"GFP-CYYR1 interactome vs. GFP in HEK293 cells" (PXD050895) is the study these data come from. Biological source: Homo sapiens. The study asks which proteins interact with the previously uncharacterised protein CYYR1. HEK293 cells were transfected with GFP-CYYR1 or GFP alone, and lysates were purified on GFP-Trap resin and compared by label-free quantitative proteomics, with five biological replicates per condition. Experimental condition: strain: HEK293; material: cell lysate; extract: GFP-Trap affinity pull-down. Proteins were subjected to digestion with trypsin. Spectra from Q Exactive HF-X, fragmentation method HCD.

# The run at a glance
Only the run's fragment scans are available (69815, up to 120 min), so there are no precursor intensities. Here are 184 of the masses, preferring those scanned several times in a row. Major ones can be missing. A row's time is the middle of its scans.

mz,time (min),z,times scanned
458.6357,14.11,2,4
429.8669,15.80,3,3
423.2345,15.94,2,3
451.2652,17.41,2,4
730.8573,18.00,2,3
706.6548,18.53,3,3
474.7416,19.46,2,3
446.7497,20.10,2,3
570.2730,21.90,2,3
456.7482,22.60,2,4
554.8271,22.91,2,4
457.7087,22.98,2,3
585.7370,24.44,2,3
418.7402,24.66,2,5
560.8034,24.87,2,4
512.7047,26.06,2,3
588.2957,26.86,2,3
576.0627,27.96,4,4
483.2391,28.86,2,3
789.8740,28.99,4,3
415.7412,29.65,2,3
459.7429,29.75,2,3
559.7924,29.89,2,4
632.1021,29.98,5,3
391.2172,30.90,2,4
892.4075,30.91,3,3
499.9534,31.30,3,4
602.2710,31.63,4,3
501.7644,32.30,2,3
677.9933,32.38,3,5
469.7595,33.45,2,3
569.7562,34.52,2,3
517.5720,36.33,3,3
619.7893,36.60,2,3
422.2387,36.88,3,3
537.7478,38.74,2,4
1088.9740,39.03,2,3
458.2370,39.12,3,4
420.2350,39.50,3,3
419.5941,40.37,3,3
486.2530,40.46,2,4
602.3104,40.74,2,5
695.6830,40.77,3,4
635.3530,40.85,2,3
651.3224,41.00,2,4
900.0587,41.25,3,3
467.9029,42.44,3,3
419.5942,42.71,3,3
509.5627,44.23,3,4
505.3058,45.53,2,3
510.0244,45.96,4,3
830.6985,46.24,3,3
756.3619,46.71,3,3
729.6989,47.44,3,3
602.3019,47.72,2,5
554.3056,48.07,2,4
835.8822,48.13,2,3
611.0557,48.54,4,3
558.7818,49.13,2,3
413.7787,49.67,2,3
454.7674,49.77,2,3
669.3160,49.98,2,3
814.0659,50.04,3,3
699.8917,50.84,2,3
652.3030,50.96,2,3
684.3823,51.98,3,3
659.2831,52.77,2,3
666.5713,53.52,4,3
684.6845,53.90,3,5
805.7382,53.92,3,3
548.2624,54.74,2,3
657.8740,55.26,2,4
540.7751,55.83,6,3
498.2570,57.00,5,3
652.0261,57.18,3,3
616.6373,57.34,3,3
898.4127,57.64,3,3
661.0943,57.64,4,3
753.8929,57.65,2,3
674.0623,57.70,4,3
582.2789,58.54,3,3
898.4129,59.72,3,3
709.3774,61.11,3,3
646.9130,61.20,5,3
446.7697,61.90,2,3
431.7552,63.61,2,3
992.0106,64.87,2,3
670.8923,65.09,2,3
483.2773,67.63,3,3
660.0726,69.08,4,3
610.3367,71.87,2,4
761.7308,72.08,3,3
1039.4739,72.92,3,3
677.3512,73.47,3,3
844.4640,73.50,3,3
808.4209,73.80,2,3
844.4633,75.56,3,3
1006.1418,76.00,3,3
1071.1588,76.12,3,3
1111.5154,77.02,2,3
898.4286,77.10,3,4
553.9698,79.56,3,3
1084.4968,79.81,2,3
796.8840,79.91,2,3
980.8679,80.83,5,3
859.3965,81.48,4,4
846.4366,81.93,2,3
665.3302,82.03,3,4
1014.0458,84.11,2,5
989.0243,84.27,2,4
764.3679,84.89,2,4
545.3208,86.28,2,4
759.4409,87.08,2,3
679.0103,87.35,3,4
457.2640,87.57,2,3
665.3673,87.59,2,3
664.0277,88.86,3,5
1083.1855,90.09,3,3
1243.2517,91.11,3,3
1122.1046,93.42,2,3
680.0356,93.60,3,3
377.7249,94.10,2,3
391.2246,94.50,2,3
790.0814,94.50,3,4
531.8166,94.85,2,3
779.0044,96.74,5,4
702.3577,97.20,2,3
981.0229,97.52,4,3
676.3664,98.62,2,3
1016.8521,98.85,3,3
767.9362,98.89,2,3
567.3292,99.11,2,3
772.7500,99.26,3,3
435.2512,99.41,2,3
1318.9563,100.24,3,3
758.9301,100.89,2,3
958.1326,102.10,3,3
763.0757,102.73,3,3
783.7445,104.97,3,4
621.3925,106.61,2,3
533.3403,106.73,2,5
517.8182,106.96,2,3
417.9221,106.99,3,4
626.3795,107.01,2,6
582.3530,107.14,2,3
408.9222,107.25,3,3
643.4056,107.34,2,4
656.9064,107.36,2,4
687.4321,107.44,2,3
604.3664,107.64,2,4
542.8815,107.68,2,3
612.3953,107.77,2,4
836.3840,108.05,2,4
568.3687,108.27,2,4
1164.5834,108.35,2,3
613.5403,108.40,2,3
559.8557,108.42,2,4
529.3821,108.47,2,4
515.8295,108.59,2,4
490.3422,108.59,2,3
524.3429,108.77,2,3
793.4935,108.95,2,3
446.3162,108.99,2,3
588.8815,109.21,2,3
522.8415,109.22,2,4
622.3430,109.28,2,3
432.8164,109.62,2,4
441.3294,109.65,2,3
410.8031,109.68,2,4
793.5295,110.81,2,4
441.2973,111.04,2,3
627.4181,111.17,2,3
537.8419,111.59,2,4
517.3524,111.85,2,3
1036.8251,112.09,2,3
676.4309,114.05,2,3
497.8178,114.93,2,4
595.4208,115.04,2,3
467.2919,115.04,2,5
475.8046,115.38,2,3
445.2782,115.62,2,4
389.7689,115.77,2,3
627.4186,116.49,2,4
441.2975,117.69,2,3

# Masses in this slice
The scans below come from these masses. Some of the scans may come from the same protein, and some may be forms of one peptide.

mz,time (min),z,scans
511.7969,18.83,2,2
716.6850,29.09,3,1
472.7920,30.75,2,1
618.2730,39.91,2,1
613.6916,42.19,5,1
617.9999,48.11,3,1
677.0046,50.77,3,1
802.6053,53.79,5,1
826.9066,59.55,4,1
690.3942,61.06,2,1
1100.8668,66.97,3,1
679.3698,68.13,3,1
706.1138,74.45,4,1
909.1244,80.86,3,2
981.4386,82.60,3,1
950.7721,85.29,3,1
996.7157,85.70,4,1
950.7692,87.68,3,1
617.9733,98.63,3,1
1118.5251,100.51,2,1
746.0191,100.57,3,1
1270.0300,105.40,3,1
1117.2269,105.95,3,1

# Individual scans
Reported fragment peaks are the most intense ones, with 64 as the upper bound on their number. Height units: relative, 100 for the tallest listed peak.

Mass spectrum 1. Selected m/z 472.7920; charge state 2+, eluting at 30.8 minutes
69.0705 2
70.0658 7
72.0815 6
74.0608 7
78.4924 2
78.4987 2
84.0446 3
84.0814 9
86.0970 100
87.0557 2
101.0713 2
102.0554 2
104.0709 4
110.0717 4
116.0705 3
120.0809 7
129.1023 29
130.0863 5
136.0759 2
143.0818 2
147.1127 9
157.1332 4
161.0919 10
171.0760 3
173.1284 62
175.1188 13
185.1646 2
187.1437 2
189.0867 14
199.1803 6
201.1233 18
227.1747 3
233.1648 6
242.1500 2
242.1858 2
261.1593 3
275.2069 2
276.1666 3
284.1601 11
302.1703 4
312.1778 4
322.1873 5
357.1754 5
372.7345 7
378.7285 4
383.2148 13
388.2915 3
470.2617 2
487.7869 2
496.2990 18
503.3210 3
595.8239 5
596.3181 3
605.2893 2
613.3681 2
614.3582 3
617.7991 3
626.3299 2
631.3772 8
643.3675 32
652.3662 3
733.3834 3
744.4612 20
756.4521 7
Explained peaks:
147.1127	y1
275.2069	y2
388.2915	y3
503.3210	y4
631.3772	y5
744.4612	y6
372.7345	y6 2+
201.1233	b2
129.1023	y1-H2O
130.0863	y1-NH3
613.3681	y5-H2O
652.3662	b6-H2O
173.1284	a2
199.1803	internal-II-CO
227.1747	internal-II
242.1500	internal-IQ
242.1858	internal-LK
357.1754	internal-IQD
470.2617	internal-IIQD
84.0446	immonium Q-NH3
84.0814	immonium K-NH3
86.0970	immonium L/I
101.0713	immonium Q
Putative peptide: SIIQDLKK - 0.99
From: Ubiquitin carboxyl-terminal hydrolase 24 (USP24, Q9UPU5)

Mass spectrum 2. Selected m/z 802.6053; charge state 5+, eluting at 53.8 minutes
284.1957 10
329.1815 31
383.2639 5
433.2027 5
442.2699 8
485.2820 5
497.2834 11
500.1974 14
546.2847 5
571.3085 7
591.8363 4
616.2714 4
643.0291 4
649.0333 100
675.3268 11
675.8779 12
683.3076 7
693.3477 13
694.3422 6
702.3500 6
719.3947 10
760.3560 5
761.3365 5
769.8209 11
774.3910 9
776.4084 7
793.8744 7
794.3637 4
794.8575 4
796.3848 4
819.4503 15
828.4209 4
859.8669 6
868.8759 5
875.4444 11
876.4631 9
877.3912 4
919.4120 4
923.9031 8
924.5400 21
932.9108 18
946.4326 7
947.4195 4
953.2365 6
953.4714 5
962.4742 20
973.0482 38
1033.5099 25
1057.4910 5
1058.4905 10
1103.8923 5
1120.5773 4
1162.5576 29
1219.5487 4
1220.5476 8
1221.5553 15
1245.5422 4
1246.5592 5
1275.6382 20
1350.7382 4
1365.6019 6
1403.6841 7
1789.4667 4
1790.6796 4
Explained peaks:
591.8363	y11 2+
1350.7382	y13
675.8779	y13 2+
719.3947	y14 2+
819.4503	y16 2+
973.0482	y19 2+
649.0333	y19 3+
1103.8923	y32 3+
1221.5553	b24-NH3 2+
500.1974	internal-PDSEA
Putative peptide: TVPDSEAPPGWDRADSGPTQPPLSLSPAPETKRPGQAAK - 0.60
From: Protein transport protein Sec16A (SEC16A, O15027), if the peptide is right
Another precursor seems to contribute: TVQIEASTVEIEER/2 at m/z 802.41, with b3 329.1815, y3 433.2027, y4 546.2847, b5 571.3085, y5 675.3268, y7 875.4444, y8 962.4742, y9 1033.5099, y10 1162.5576, y11 1275.6382

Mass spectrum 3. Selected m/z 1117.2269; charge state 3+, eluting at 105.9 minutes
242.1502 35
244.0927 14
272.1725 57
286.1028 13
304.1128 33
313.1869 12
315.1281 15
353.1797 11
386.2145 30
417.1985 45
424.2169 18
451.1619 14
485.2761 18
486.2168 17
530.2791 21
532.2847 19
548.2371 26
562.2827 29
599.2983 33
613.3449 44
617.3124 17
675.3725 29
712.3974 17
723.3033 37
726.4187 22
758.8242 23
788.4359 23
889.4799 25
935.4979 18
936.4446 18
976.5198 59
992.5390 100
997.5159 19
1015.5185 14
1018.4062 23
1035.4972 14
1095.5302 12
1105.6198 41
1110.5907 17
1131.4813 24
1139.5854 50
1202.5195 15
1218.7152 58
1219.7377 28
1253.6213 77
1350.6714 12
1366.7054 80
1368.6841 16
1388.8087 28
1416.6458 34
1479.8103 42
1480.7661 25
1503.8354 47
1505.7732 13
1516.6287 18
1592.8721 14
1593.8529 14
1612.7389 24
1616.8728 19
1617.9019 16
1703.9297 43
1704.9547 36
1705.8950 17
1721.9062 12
Explained peaks:
272.1725	y2
386.2145	y3
613.3449	y5
726.4187	y6
889.4799	y7
976.5198	y8
1139.5854	y9
1253.6213	y10
1366.7054	y11
1479.8103	y12
1592.8721	y13
548.2371	b5
1018.4062	b9
1131.4813	b10
1202.5195	b11
1516.6287	b14
788.4359	y13-NH3 2+
1703.9297	y14-NH3
313.1869	internal-AIQ
315.1281	internal-ANE
Putative peptide: IAM(ox)ESPDEEIANEAIQLIINYSYINLNPR - 0.99
From: Ubiquitin carboxyl-terminal hydrolase 24 (USP24, Q9UPU5)

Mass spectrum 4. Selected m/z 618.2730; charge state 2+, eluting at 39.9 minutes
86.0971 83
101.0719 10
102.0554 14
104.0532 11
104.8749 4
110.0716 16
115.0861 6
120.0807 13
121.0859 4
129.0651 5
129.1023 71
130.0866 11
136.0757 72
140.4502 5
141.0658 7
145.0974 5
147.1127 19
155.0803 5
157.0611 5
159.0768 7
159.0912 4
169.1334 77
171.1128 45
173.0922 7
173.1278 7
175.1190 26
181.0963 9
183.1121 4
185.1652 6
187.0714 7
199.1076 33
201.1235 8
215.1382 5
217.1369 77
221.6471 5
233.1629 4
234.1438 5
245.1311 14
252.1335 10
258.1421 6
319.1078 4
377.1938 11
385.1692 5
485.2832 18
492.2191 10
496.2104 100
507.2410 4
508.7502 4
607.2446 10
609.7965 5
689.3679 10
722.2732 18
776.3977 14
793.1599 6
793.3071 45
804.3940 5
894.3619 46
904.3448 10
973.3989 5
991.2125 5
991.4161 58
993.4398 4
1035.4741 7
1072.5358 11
Explained peaks:
175.1190	y1
377.1938	y3
492.2191	y4
607.2446	y5
722.2732	y6
793.3071	y7
894.3619	y8
991.4161	y9
496.2104	y9 2+
245.1311	b2
973.3989	y9-H2O
217.1369	a2
145.0974	internal-TA-CO
155.0803	internal-TA-H2O
159.0768	internal-AD-CO
171.1128	internal-PT-CO
173.0922	internal-TA
181.0963	internal-PT-H2O
187.0714	internal-AD
199.1076	internal-PT
385.1692	internal-PTAD
86.0971	immonium L/I
104.0532	immonium M
Putative peptide: LMPTADDDMAR - 0.99
From: Ubiquitin carboxyl-terminal hydrolase 24 (USP24, Q9UPU5)

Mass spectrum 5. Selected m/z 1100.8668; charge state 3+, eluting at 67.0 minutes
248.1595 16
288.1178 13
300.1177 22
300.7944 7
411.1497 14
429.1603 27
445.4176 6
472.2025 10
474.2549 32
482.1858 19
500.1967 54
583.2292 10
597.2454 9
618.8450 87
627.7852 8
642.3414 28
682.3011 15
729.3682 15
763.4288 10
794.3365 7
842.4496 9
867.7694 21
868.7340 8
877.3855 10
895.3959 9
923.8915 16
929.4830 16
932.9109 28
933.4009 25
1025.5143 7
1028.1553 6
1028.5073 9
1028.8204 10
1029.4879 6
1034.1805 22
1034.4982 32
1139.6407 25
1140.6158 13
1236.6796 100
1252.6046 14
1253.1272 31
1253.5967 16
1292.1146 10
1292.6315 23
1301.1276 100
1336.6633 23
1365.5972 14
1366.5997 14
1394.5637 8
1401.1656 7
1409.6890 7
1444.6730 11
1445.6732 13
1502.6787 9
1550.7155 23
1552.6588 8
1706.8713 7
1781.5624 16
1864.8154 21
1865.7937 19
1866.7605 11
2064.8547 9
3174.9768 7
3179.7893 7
Explained peaks:
248.1595	y2
474.2549	y4
642.3414	y6
729.3682	y7
842.4496	y8
929.4830	y9
1139.6407	y11
1236.6796	y12
618.8450	y12 2+
1706.8713	y17
1252.6046	y24 2+
1301.1276	y25 2+
1336.6633	y26 2+
1401.1656	y27 2+
1444.6730	y28 2+
1550.7155	y30 2+
1292.1146	y25-H2O 2+
1292.6315	y25-NH3 2+
682.3011	b7-H2O
288.1178	internal-SEA
300.1177	internal-PDS
429.1603	internal-PDSE
500.1967	internal-PDSEA
597.2454	internal-PDSEAP
Putative peptide: TVPDSEAPPGWDRADSGPTQPPLSLSPAPETK - 0.90
From: Protein transport protein Sec16A (SEC16A, O15027)

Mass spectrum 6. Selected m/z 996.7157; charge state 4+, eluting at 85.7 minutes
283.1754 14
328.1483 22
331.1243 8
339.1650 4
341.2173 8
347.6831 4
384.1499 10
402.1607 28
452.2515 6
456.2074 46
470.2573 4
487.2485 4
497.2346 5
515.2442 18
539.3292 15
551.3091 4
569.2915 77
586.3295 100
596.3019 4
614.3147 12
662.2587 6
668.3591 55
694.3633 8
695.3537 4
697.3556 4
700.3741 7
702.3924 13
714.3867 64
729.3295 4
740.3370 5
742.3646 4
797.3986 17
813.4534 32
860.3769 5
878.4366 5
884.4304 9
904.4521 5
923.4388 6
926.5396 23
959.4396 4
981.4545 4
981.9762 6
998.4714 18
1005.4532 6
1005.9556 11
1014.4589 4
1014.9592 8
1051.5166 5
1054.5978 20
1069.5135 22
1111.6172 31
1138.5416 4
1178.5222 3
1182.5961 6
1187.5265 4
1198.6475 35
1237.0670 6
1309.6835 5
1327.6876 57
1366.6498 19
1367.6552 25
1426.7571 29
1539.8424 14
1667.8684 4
Explained peaks:
694.3633	y8
347.6831	y8 2+
878.4366	y10
740.3370	y17 2+
923.4388	b9-NH3
1069.5135	b20-H2O 2+
Putative peptide: NDINEAVALLTNERPGLDYGGYEPMDSGGGPSPGPGGGPR - 0.60
From: Ubiquitin carboxyl-terminal hydrolase 24 (USP24, Q9UPU5), if the peptide is right

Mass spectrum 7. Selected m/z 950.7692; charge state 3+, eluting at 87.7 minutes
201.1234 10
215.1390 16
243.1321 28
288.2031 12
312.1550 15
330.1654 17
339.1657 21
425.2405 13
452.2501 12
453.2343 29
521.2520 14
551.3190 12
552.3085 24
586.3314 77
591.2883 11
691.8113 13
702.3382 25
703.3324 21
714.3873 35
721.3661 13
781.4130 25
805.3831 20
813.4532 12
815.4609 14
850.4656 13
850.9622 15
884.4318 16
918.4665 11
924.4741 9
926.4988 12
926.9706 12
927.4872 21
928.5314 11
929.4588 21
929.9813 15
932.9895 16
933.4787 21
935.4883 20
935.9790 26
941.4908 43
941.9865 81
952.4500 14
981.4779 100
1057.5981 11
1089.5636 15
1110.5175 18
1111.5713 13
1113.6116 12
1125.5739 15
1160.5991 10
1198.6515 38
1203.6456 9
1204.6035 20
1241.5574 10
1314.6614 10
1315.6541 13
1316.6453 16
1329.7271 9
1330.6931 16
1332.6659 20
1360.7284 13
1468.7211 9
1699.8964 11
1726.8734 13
Explained peaks:
521.2520	y5
721.3661	y7
884.4318	y8
981.4779	y9
1110.5175	y10
1241.5574	y11
1468.7211	y13
805.3831	b6
952.4500	b7
691.8113	b10 2+
Putative peptide: YDEQIRFPWM(ox)LNMEPYTVSGMAR - 0.90
From: Ubiquitin carboxyl-terminal hydrolase 24 (USP24, Q9UPU5)

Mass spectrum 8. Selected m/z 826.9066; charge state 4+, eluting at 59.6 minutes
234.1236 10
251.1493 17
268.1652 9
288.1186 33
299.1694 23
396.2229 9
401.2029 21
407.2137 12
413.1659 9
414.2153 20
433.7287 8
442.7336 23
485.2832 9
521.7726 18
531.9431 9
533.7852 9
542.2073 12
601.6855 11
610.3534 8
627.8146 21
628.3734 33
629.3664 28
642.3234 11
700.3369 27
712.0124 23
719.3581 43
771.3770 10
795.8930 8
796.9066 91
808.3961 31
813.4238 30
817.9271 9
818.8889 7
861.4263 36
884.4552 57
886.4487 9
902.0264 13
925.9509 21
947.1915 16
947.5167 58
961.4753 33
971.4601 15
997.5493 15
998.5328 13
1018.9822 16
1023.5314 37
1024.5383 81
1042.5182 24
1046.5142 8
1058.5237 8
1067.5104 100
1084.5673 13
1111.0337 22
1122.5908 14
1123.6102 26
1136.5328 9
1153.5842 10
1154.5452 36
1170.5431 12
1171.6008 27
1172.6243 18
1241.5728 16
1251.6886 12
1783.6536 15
Explained peaks:
485.2832	y5
1042.5182	y11
521.7726	y11 2+
627.8146	y13 2+
796.9066	y16 2+
861.4263	y17 2+
925.9509	y18 2+
961.4753	y19 2+
1018.9822	y20 2+
1067.5104	y21 2+
712.0124	y21 3+
1111.0337	y22 2+
1154.5452	y23 2+
700.3369	b7
813.4238	b8
407.2137	b8 2+
884.4552	b9
442.7336	b9 2+
997.5493	b10
1084.5673	b11
1171.6008	b12
1024.5383	y11-H2O
1058.5237	y21-H2O 2+
433.7287	b9-H2O 2+
533.7852	b11-H2O 2+
1153.5842	b12-H2O
719.3581	b15-NH3 2+
413.1659	internal-PDAE
542.2073	internal-PDAEE
Putative peptide: SGRNDGLLALSSPDAEEPQLPDGTGREGPAAAR - 0.85
From: a variant or close relative of Protein transport protein Sec16A (SEC16A, O15027)

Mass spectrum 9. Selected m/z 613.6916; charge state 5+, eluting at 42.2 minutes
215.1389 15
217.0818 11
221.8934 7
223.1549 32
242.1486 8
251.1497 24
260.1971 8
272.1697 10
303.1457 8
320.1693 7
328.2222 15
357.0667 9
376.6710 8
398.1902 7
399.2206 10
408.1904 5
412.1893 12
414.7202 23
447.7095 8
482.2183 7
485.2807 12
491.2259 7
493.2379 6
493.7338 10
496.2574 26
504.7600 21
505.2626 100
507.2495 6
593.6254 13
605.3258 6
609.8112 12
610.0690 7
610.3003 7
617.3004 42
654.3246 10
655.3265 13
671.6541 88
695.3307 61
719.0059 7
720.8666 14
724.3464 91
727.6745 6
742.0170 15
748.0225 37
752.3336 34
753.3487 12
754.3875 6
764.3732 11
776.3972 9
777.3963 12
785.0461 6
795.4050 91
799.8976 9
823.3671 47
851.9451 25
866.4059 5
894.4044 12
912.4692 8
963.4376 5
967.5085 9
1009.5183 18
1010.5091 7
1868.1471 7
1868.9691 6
Explained peaks:
414.7202	y7 2+
593.6254	y14 3+
617.3004	y15 3+
671.6541	y16 3+
695.3307	y17 3+
724.3464	y18 3+
748.0225	y19 3+
320.1693	b2
752.3336	b6
376.6710	b6 2+
823.3671	b7
412.1893	b7 2+
894.4044	b8
447.7095	b8 2+
491.2259	b9 2+
303.1457	b2-NH3
399.2206	b3-H2O
963.4376	b9-H2O
482.2183	b9-H2O 2+
Putative peptide: YRPYDGAASAYAQNYRYPEPERPSSR - 0.90
From: Protein transport protein Sec16A (SEC16A, O15027)

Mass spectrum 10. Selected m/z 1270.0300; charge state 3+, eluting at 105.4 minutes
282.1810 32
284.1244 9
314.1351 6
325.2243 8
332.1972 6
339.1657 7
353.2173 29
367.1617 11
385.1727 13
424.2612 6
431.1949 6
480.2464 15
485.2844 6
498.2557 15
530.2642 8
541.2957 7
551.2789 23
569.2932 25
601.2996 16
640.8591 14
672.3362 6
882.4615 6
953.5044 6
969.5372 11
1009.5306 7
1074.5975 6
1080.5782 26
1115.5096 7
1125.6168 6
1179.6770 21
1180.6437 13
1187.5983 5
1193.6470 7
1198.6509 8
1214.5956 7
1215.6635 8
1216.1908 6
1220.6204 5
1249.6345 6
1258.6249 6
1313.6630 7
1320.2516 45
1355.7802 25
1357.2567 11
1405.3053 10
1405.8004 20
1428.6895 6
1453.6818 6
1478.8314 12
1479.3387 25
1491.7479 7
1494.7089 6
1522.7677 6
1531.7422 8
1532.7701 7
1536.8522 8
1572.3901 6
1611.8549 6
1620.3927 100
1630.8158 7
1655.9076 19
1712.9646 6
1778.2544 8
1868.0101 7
Explained peaks:
640.8591	y12 2+
969.5372	y18 2+
1074.5975	y20 2+
1179.6770	y22 2+
1320.2516	y25 2+
1355.7802	y26 2+
1405.3053	y27 2+
1478.8314	y28 2+
1620.3927	y31 2+
1655.9076	y32 2+
314.1351	b3
385.1727	b4
498.2557	b5
569.2932	b6
367.1617	b4-H2O
480.2464	b5-H2O
551.2789	b6-H2O
541.2957	a6
282.1810	internal-PAL
284.1244	internal-PAD
353.2173	internal-PALA
431.1949	internal-PADF
530.2642	internal-PADFV
601.2996	internal-PADFVA
1405.8004	y27 2+ isotope
1479.3387	y28 2+ isotope
Putative peptide: SEPALAPADFVAPLAPLPIPSNLFVPTPVSSVRPQGR - 0.90
From: a variant or close relative of Protein transport protein Sec16A (SEC16A, O15027)

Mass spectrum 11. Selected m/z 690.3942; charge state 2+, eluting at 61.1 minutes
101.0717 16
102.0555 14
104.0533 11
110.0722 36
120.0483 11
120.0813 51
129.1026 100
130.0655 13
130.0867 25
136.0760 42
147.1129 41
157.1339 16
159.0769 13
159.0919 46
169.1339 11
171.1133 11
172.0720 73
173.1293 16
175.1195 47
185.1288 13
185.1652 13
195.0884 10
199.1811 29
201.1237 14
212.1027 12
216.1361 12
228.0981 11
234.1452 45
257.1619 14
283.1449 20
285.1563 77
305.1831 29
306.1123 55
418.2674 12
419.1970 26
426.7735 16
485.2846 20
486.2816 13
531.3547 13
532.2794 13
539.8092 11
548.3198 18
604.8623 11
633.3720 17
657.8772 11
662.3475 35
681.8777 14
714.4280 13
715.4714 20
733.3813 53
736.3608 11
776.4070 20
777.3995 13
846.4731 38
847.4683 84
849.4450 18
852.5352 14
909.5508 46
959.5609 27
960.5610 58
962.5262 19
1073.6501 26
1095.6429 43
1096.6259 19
Explained peaks:
147.1129	y1
234.1452	y2
305.1831	y3
418.2674	y4
531.3547	y5
715.4714	y7
852.5352	y8
426.7735	y8 2+
909.5508	y9
1095.6429	y10
548.3198	y10 2+
604.8623	y11 2+
633.3720	y12 2+
172.0720	b2
285.1563	b3
736.3608	b7
849.4450	b8
962.5262	b9
129.1026	y1-H2O
130.0867	y1-NH3
216.1361	y2-H2O
539.8092	y10-NH3 2+
257.1619	a3
681.8777	precursor-NH3 2+
157.1339	internal-AL-CO
159.0769	internal-AS
171.1133	internal-GL
185.1288	internal-AL
195.0884	internal-GH
110.0722	immonium H
159.0919	immonium W
Putative peptide: NGLWGHALLLASK - 0.99
From: Protein transport protein Sec16A (SEC16A, O15027)

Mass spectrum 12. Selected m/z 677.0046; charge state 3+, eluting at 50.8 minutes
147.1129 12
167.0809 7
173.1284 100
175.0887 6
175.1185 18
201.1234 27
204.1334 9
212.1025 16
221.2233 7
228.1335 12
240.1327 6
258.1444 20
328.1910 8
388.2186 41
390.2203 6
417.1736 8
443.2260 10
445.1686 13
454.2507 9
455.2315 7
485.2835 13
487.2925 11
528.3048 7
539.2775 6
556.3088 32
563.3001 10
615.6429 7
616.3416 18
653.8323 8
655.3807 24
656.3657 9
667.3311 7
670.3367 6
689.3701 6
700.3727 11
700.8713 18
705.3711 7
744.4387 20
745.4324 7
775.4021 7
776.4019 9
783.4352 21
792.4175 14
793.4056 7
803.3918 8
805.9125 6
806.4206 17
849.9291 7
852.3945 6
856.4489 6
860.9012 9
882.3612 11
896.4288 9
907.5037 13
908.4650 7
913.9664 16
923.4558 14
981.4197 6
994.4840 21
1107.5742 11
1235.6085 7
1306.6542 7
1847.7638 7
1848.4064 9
Explained peaks:
147.1129	y1
882.3612	b8
981.4197	b9
258.1444	y2-H2O
388.2186	y6-NH3 2+
913.9664	y15-NH3 2+
Putative peptide: GQHDLESDVQQQLFKEK - 0.60
From: Ubiquitin carboxyl-terminal hydrolase 24 (USP24, Q9UPU5), if the peptide is right
Another precursor seems to contribute: KENALVQMADGNQAQLAMSHLNGHK/4 at m/z 677.09, with b4 443.2260, b5 556.3088, b6 655.3807, b7 783.4352, y8 923.4558, y9 994.4840, y10 1107.5742

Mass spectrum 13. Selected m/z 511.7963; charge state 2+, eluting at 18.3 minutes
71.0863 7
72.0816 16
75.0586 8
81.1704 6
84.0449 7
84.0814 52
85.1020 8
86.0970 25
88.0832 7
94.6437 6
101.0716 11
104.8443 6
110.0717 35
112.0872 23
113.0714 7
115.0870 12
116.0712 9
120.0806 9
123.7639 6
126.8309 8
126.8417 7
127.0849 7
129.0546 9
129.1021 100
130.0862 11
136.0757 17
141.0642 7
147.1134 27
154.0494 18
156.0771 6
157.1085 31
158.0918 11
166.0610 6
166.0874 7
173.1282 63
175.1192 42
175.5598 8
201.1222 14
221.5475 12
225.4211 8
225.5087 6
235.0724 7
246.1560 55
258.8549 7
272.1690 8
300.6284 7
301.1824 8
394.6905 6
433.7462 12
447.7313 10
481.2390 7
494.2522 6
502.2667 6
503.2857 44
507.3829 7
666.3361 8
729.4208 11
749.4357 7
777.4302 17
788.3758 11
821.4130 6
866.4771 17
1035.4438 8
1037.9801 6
Explained peaks:
175.1192	y1
246.1560	y2
729.4208	y6
866.4771	y7
433.7462	y7 2+
777.4302	b6
157.1085	y1-H2O
158.0918	y1-NH3
749.4357	a6
503.2857	precursor-NH3 2+
84.0449	immonium E-H2O
86.0970	immonium L/I
101.0716	immonium Q
110.0717	immonium H
112.0872	immonium R-NH3
Putative peptide: RHLLQEAR - 0.95
From: Protein transport protein Sec16A (SEC16A, O15027)

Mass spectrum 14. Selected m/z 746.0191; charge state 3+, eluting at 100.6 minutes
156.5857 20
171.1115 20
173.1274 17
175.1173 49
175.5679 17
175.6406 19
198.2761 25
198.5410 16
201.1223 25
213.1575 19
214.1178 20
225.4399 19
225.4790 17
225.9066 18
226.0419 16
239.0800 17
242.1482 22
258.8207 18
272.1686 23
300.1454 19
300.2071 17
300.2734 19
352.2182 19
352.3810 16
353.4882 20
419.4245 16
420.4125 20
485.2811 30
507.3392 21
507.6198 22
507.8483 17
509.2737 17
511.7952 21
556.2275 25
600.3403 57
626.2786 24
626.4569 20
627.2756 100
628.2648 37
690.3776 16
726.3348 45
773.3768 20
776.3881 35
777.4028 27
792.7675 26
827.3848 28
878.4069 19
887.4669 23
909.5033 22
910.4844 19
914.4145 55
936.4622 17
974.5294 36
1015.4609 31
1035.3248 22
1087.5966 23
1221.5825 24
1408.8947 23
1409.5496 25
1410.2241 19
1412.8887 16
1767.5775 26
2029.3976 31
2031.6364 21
Explained peaks:
175.1173	y1
556.2275	y4
627.2756	y5
726.3348	y6
827.3848	y7
914.4145	y8
1015.4609	y9
171.1115	b2
773.3768	b7
1221.5825	b11
Putative peptide: VAIQTMEVSDFTSTVACFMR - 0.90
From: Ubiquitin carboxyl-terminal hydrolase 24 (USP24, Q9UPU5)

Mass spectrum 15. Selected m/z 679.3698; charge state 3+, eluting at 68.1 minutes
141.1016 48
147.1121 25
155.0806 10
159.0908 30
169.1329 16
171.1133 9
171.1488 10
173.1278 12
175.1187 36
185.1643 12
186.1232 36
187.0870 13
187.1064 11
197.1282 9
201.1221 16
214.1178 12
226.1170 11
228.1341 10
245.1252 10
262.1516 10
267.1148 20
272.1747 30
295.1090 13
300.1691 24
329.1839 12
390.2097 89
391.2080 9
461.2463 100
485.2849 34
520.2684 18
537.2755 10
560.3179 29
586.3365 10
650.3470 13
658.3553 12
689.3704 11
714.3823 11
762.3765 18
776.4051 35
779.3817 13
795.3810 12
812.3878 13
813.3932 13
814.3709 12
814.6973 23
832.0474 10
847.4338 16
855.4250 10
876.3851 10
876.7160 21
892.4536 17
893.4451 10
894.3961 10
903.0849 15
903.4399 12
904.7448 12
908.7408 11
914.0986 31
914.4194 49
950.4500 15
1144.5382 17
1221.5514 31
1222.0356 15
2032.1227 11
Explained peaks:
147.1121	y1
650.3470	y6
779.3817	y7
892.4536	y8
Putative peptide: MNSLKEVTKLIEDSTLSK - 0.60
From: Ubiquitin carboxyl-terminal hydrolase 24 (USP24, Q9UPU5), if the peptide is right

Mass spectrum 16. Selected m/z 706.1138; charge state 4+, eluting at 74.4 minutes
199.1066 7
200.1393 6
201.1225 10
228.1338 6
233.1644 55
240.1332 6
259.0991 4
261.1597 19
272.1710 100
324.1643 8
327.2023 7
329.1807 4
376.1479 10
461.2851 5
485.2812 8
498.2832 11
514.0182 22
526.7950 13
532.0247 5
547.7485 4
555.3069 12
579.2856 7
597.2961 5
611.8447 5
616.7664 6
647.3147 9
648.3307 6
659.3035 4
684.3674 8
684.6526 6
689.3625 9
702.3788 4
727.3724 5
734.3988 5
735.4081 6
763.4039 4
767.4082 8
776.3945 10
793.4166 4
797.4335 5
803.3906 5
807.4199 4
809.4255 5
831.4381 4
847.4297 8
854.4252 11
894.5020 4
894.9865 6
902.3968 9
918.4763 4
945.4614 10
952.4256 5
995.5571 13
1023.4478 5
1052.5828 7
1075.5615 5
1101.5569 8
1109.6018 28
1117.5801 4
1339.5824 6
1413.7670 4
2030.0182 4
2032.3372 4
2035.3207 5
Explained peaks:
684.3674	y6
995.5571	y9
498.2832	y9 2+
1052.5828	y10
526.7950	y10 2+
1109.6018	y11
555.3069	y11 2+
611.8447	y12 2+
734.3988	y15 2+
854.4252	y25 3+
261.1597	b2
952.4256	b8-H2O
233.1644	a2
228.1338	internal-LGG
329.1807	internal-SALG
Putative peptide: FIADCYTRLEAASSALGGPTLTHAVTR - 0.90
From: Ubiquitin carboxyl-terminal hydrolase 24 (USP24, Q9UPU5)

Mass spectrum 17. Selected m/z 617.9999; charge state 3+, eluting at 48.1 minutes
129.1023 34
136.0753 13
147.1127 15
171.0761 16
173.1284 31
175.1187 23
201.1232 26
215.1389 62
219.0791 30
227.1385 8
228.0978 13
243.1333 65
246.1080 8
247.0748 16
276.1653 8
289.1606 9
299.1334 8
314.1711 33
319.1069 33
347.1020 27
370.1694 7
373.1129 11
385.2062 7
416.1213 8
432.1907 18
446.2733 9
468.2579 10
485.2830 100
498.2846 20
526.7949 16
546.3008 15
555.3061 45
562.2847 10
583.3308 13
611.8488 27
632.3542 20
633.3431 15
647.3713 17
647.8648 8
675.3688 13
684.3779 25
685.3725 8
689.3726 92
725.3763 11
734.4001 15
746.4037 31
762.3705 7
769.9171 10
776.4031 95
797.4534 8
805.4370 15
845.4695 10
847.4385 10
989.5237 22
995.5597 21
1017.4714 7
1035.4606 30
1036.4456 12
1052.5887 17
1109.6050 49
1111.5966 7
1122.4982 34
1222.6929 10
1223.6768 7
Against scan 16, this peptide measures about 969.45 Da lighter. The peaks in common include scan 16's y9, y9 2+, y10, y10 2+, y11, y11 2+, y12 2+ and y15 2+.
Explained peaks:
175.1187	y1
276.1653	y2
446.2733	y4
583.3308	y5
684.3779	y6
797.4534	y7
995.5597	y9
498.2846	y9 2+
1052.5887	y10
526.7949	y10 2+
1109.6050	y11
555.3061	y11 2+
1222.6929	y12
611.8488	y12 2+
647.3713	y13 2+
734.4001	y15 2+
769.9171	y16 2+
805.4370	y17 2+
243.1333	b2
314.1711	b3
385.2062	b4
546.3008	y11-H2O 2+
725.3763	b8-H2O
215.1389	a2
228.0978	internal-ASS-H2O
246.1080	internal-ASS
Putative peptide: LEAASSALGGPTLTHAVTR - 0.99
From: Ubiquitin carboxyl-terminal hydrolase 24 (USP24, Q9UPU5)

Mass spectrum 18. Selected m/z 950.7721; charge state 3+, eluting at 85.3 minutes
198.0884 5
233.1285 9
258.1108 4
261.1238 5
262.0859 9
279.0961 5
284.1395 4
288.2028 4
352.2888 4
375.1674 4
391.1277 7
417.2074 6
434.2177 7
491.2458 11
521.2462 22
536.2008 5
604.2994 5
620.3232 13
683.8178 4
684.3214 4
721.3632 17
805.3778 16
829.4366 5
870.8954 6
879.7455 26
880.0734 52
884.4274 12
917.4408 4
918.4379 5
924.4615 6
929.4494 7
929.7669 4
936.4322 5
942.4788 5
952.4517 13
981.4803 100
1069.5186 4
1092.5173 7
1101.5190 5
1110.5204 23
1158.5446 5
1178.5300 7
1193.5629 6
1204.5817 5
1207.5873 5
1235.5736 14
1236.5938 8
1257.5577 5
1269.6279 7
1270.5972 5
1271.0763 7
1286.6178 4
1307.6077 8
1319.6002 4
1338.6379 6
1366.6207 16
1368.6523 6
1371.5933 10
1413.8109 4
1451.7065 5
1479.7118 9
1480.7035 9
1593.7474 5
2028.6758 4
The same precursor as scan 7, but 2 min earlier. A modification may sit on another residue here, which would move the fragments between the two sites. Shared peaks include that scan's b6, b7, y5, y7, y8, y9 and y10.
Explained peaks:
434.2177	y4
521.2462	y5
261.1238	y5 2+
620.3232	y6
721.3632	y7
884.4274	y8
981.4803	y9
491.2458	y9 2+
1110.5204	y10
1257.5577	y11
1371.5933	y12
1101.5190	y18 2+
1286.6178	y21 2+
279.0961	b2
536.2008	b4
805.3778	b6
952.4517	b7
1235.5736	b9
1366.6207	b10
683.8178	b10 2+
1479.7118	b11
1593.7474	b12
870.8954	b13 2+
1092.5173	y10-H2O
1193.5629	y11-CH4SO
1307.6077	y12-CH4SO
1069.5186	y18-CH4SO 2+
924.4615	a7
1207.5873	a9
1451.7065	a11
262.0859	internal-NM(ox)
284.1395	internal-PW
375.1674	internal-LNM(ox)
391.1277	internal-NM(ox)E
684.3214	b10 2+ isotope
1480.7035	b11 isotope
Putative peptide: YDEQIRFPWMLNM(ox)EPYTVSGMAR - 0.99
From: Ubiquitin carboxyl-terminal hydrolase 24 (USP24, Q9UPU5)

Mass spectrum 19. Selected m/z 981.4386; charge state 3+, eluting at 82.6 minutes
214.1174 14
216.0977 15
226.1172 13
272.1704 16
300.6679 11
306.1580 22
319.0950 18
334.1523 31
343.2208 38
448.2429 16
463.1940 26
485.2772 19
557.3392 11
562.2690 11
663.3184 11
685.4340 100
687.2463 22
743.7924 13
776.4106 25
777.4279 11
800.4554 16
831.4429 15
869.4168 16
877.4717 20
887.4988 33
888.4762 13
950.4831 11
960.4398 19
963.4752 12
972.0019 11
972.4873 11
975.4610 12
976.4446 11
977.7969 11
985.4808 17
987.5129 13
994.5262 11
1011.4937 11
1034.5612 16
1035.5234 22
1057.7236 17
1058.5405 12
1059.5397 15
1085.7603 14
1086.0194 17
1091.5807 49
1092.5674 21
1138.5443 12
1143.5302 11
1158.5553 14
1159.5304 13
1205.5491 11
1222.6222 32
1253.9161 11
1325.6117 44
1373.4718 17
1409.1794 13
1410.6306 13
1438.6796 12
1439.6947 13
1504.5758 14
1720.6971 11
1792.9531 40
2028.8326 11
Explained peaks:
685.4340	y6
343.2208	y6 2+
800.4554	y7
887.4988	y8
1034.5612	y9
1091.5807	y10
1222.6222	y11
1325.6117	y12
663.3184	y12 2+
776.4106	y14 2+
1011.4937	y18 2+
319.0950	b2
1504.5758	b12
1720.6971	b14
1373.4718	b11-H2O
687.2463	b11-H2O 2+
743.7924	b12-H2O 2+
Putative peptide: (ac)-M(ox)ESEEEQHMTTLLCMGFSDPATIRK - 0.90
From: Ubiquitin carboxyl-terminal hydrolase 24 (USP24, Q9UPU5)

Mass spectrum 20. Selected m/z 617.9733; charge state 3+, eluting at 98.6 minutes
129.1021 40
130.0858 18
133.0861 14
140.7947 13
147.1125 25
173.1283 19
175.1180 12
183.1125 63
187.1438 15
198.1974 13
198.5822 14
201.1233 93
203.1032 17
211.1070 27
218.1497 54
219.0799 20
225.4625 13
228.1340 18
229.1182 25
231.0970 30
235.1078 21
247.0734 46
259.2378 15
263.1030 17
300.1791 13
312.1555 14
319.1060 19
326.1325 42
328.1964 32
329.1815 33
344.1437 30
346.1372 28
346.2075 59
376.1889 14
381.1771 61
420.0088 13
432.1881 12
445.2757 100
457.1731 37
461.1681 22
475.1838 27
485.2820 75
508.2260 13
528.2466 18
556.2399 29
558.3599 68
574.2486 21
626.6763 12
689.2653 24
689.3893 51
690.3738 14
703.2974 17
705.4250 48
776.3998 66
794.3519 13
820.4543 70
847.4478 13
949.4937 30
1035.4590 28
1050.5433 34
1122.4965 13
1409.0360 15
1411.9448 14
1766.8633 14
Explained peaks:
147.1125	y1
218.1497	y2
346.2075	y3
445.2757	y4
558.3599	y5
705.4250	y6
820.4543	y7
949.4937	y8
1050.5433	y9
229.1182	b2
344.1437	b3
475.1838	b4
574.2486	b5
129.1021	y1-H2O
130.0858	y1-NH3
328.1964	y3-H2O
329.1815	y3-NH3
211.1070	b2-H2O
326.1325	b3-H2O
457.1731	b4-H2O
556.2399	b5-H2O
201.1233	a2
203.1032	internal-TE-CO
219.0799	internal-DM-CO
228.1340	internal-VQ
231.0970	internal-TE
235.1078	internal-DF-CO
247.0734	internal-DM
263.1030	internal-DF
461.1681	internal-DMVD
Putative peptide: EVDMVDITEDFLVQAK - 0.99
From: N-terminal Xaa-Pro-Lys N-methyltransferase 1 (NTMT1, Q9BV86)

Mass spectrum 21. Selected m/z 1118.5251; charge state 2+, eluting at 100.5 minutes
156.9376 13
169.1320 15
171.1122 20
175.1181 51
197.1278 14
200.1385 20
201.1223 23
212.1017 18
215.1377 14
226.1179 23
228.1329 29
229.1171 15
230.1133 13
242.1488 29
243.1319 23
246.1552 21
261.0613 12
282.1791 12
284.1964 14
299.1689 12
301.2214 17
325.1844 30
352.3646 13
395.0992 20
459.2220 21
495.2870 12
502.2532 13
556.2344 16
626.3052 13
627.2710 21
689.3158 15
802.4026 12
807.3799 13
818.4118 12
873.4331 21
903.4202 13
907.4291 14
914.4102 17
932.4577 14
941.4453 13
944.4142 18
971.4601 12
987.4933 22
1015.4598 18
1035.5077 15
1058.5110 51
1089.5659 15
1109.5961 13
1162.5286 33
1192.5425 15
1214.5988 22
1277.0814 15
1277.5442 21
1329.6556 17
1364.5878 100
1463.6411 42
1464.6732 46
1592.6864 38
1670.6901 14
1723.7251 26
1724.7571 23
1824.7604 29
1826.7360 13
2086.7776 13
Same neutral mass as scan 14, at another charge and at about the same time. The peaks in common include scan 14's b2, y1, y4, y5, y8 and y9.
Explained peaks:
175.1181	y1
556.2344	y4
627.2710	y5
914.4102	y8
1015.4598	y9
1162.5286	y10
1277.5442	y11
1364.5878	y12
1463.6411	y13
1592.6864	y14
1723.7251	y15
1824.7604	y16
171.1122	b2
284.1964	b3
495.2870	b5-H2O
Putative peptide: VAIQTMEVSDFTSTVACFMR - 0.99
From: Ubiquitin carboxyl-terminal hydrolase 24 (USP24, Q9UPU5)

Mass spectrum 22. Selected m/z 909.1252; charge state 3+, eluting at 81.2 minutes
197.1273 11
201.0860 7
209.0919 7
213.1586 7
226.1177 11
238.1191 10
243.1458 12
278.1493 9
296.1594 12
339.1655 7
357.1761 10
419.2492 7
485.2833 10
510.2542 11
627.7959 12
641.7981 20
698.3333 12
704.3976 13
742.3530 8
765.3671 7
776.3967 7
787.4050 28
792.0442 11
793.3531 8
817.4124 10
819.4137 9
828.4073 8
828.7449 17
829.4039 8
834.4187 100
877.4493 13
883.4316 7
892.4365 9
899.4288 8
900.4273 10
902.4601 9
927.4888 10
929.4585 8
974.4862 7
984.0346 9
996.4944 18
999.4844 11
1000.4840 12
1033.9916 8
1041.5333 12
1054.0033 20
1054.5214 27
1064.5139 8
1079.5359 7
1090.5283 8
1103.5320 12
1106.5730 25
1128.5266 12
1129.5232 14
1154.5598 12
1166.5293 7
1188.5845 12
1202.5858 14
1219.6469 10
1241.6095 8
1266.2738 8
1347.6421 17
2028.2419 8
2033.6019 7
Explained peaks:
296.1594	y5 2+
704.3976	y6
819.4137	y7
1106.5730	y10
1219.6469	y11
817.4124	y15 2+
902.4601	y17 2+
996.4944	y19 2+
1054.0033	y20 2+
1103.5320	y21 2+
1202.5858	y23 2+
197.1273	a2
Putative peptide: (pyro)-QIPPTVDGMLGGYGHISSIDINSSRK - 0.90
From: N-terminal Xaa-Pro-Lys N-methyltransferase 1 (NTMT1, Q9BV86)

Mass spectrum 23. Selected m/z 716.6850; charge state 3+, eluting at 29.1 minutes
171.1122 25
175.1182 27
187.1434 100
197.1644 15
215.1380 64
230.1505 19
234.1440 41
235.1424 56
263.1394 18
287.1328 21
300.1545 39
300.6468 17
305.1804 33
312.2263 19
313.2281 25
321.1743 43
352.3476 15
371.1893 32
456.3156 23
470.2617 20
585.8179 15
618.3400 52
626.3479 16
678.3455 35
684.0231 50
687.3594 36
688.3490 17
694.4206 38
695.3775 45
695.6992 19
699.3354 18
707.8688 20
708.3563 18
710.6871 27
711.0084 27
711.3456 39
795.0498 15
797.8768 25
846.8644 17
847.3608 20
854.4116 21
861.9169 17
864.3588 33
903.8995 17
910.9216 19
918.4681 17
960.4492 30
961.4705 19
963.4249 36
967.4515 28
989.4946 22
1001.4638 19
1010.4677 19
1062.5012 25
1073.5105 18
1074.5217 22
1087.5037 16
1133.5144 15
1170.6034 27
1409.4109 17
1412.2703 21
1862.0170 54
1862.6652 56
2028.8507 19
Explained peaks:
234.1440	y2
321.1743	y3
618.3400	y6
1087.5037	y10
846.8644	y16 2+
1010.4677	y19 2+
230.1505	b2
456.3156	b4
1001.4638	b19 2+
687.3594	y7-H3PO4
797.8768	y16-H3PO4 2+
854.4116	y17-H3PO4 2+
961.4705	y19-H3PO4 2+
684.0231	precursor-H3PO4 3+
710.6871	precursor-H2O 3+
711.0084	precursor-NH3 3+
1074.5217	precursor 2+
711.3456	precursor-NH3 3+ isotope
847.3608	y16 2+ isotope
Putative peptide: KTLLSESSSQSSKS(ph)PSLSSK - 0.85 or KTLLSESSSQSS(ph)KSPSLSSK - 0.05
From: Ubiquitin carboxyl-terminal hydrolase 24 (USP24, Q9UPU5)

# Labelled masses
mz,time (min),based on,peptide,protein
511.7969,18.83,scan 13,RHLLQEAR,SEC16A
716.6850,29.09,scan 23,KTLLSESSSQSSKS(ph)PSLSSK (site uncertain),USP24
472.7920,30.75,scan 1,SIIQDLKK,USP24
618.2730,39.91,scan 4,LMPTADDDMAR,USP24
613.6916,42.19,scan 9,YRPYDGAASAYAQNYRYPEPERPSSR,SEC16A
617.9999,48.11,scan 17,LEAASSALGGPTLTHAVTR,USP24
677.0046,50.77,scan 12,GQHDLESDVQQQLFKEK (uncertain),"USP24, if the peptide is right"
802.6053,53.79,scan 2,TVPDSEAPPGWDRADSGPTQPPLSLSPAPETKRPGQAAK (uncertain),"SEC16A, if the peptide is right"
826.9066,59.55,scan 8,SGRNDGLLALSSPDAEEPQLPDGTGREGPAAAR,a variant or close relative of SEC16A
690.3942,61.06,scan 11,NGLWGHALLLASK,SEC16A
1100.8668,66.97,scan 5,TVPDSEAPPGWDRADSGPTQPPLSLSPAPETK,SEC16A
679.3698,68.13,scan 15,MNSLKEVTKLIEDSTLSK (uncertain),"USP24, if the peptide is right"
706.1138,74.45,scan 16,FIADCYTRLEAASSALGGPTLTHAVTR,USP24
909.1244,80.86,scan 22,(pyro)-QIPPTVDGMLGGYGHISSIDINSSRK,NTMT1
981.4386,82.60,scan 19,(ac)-M(ox)ESEEEQHMTTLLCMGFSDPATIRK,USP24
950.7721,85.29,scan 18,YDEQIRFPWMLNM(ox)EPYTVSGMAR,USP24
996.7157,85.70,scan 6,NDINEAVALLTNERPGLDYGGYEPMDSGGGPSPGPGGGPR (uncertain),"USP24, if the peptide is right"
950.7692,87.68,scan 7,YDEQIRFPWM(ox)LNMEPYTVSGMAR,USP24
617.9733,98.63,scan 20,EVDMVDITEDFLVQAK,NTMT1
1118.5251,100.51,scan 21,VAIQTMEVSDFTSTVACFMR,USP24
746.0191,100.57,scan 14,VAIQTMEVSDFTSTVACFMR,USP24
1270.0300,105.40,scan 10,SEPALAPADFVAPLAPLPIPSNLFVPTPVSSVRPQGR,a variant or close relative of SEC16A
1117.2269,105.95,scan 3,IAM(ox)ESPDEEIANEAIQLIINYSYINLNPR,USP24

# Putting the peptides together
- Scans 1, 3, 4, 7, 14, 16, 17, 18, 19, 21 and 23: 9 peptides of Ubiquitin carboxyl-terminal hydrolase 24 (USP24, Q9UPU5). These scans cover residues 1-25, 657-664, 829-857, 869-895, 1128-1147, 1185-1195, 1317-1336 and 1900-1922 of its 2620 residues. Scans 6, 12 and 15 may belong here too.
- Scans 5, 8, 9, 10, 11 and 13: 6 peptides of Protein transport protein Sec16A (SEC16A, O15027) or of its close relatives. Scan 2 may belong here too.
- Scans 20 and 22: 2 peptides of N-terminal Xaa-Pro-Lys N-methyltransferase 1 (NTMT1, Q9BV86). These scans cover residues 22-47 and 86-101 of its 223 residues.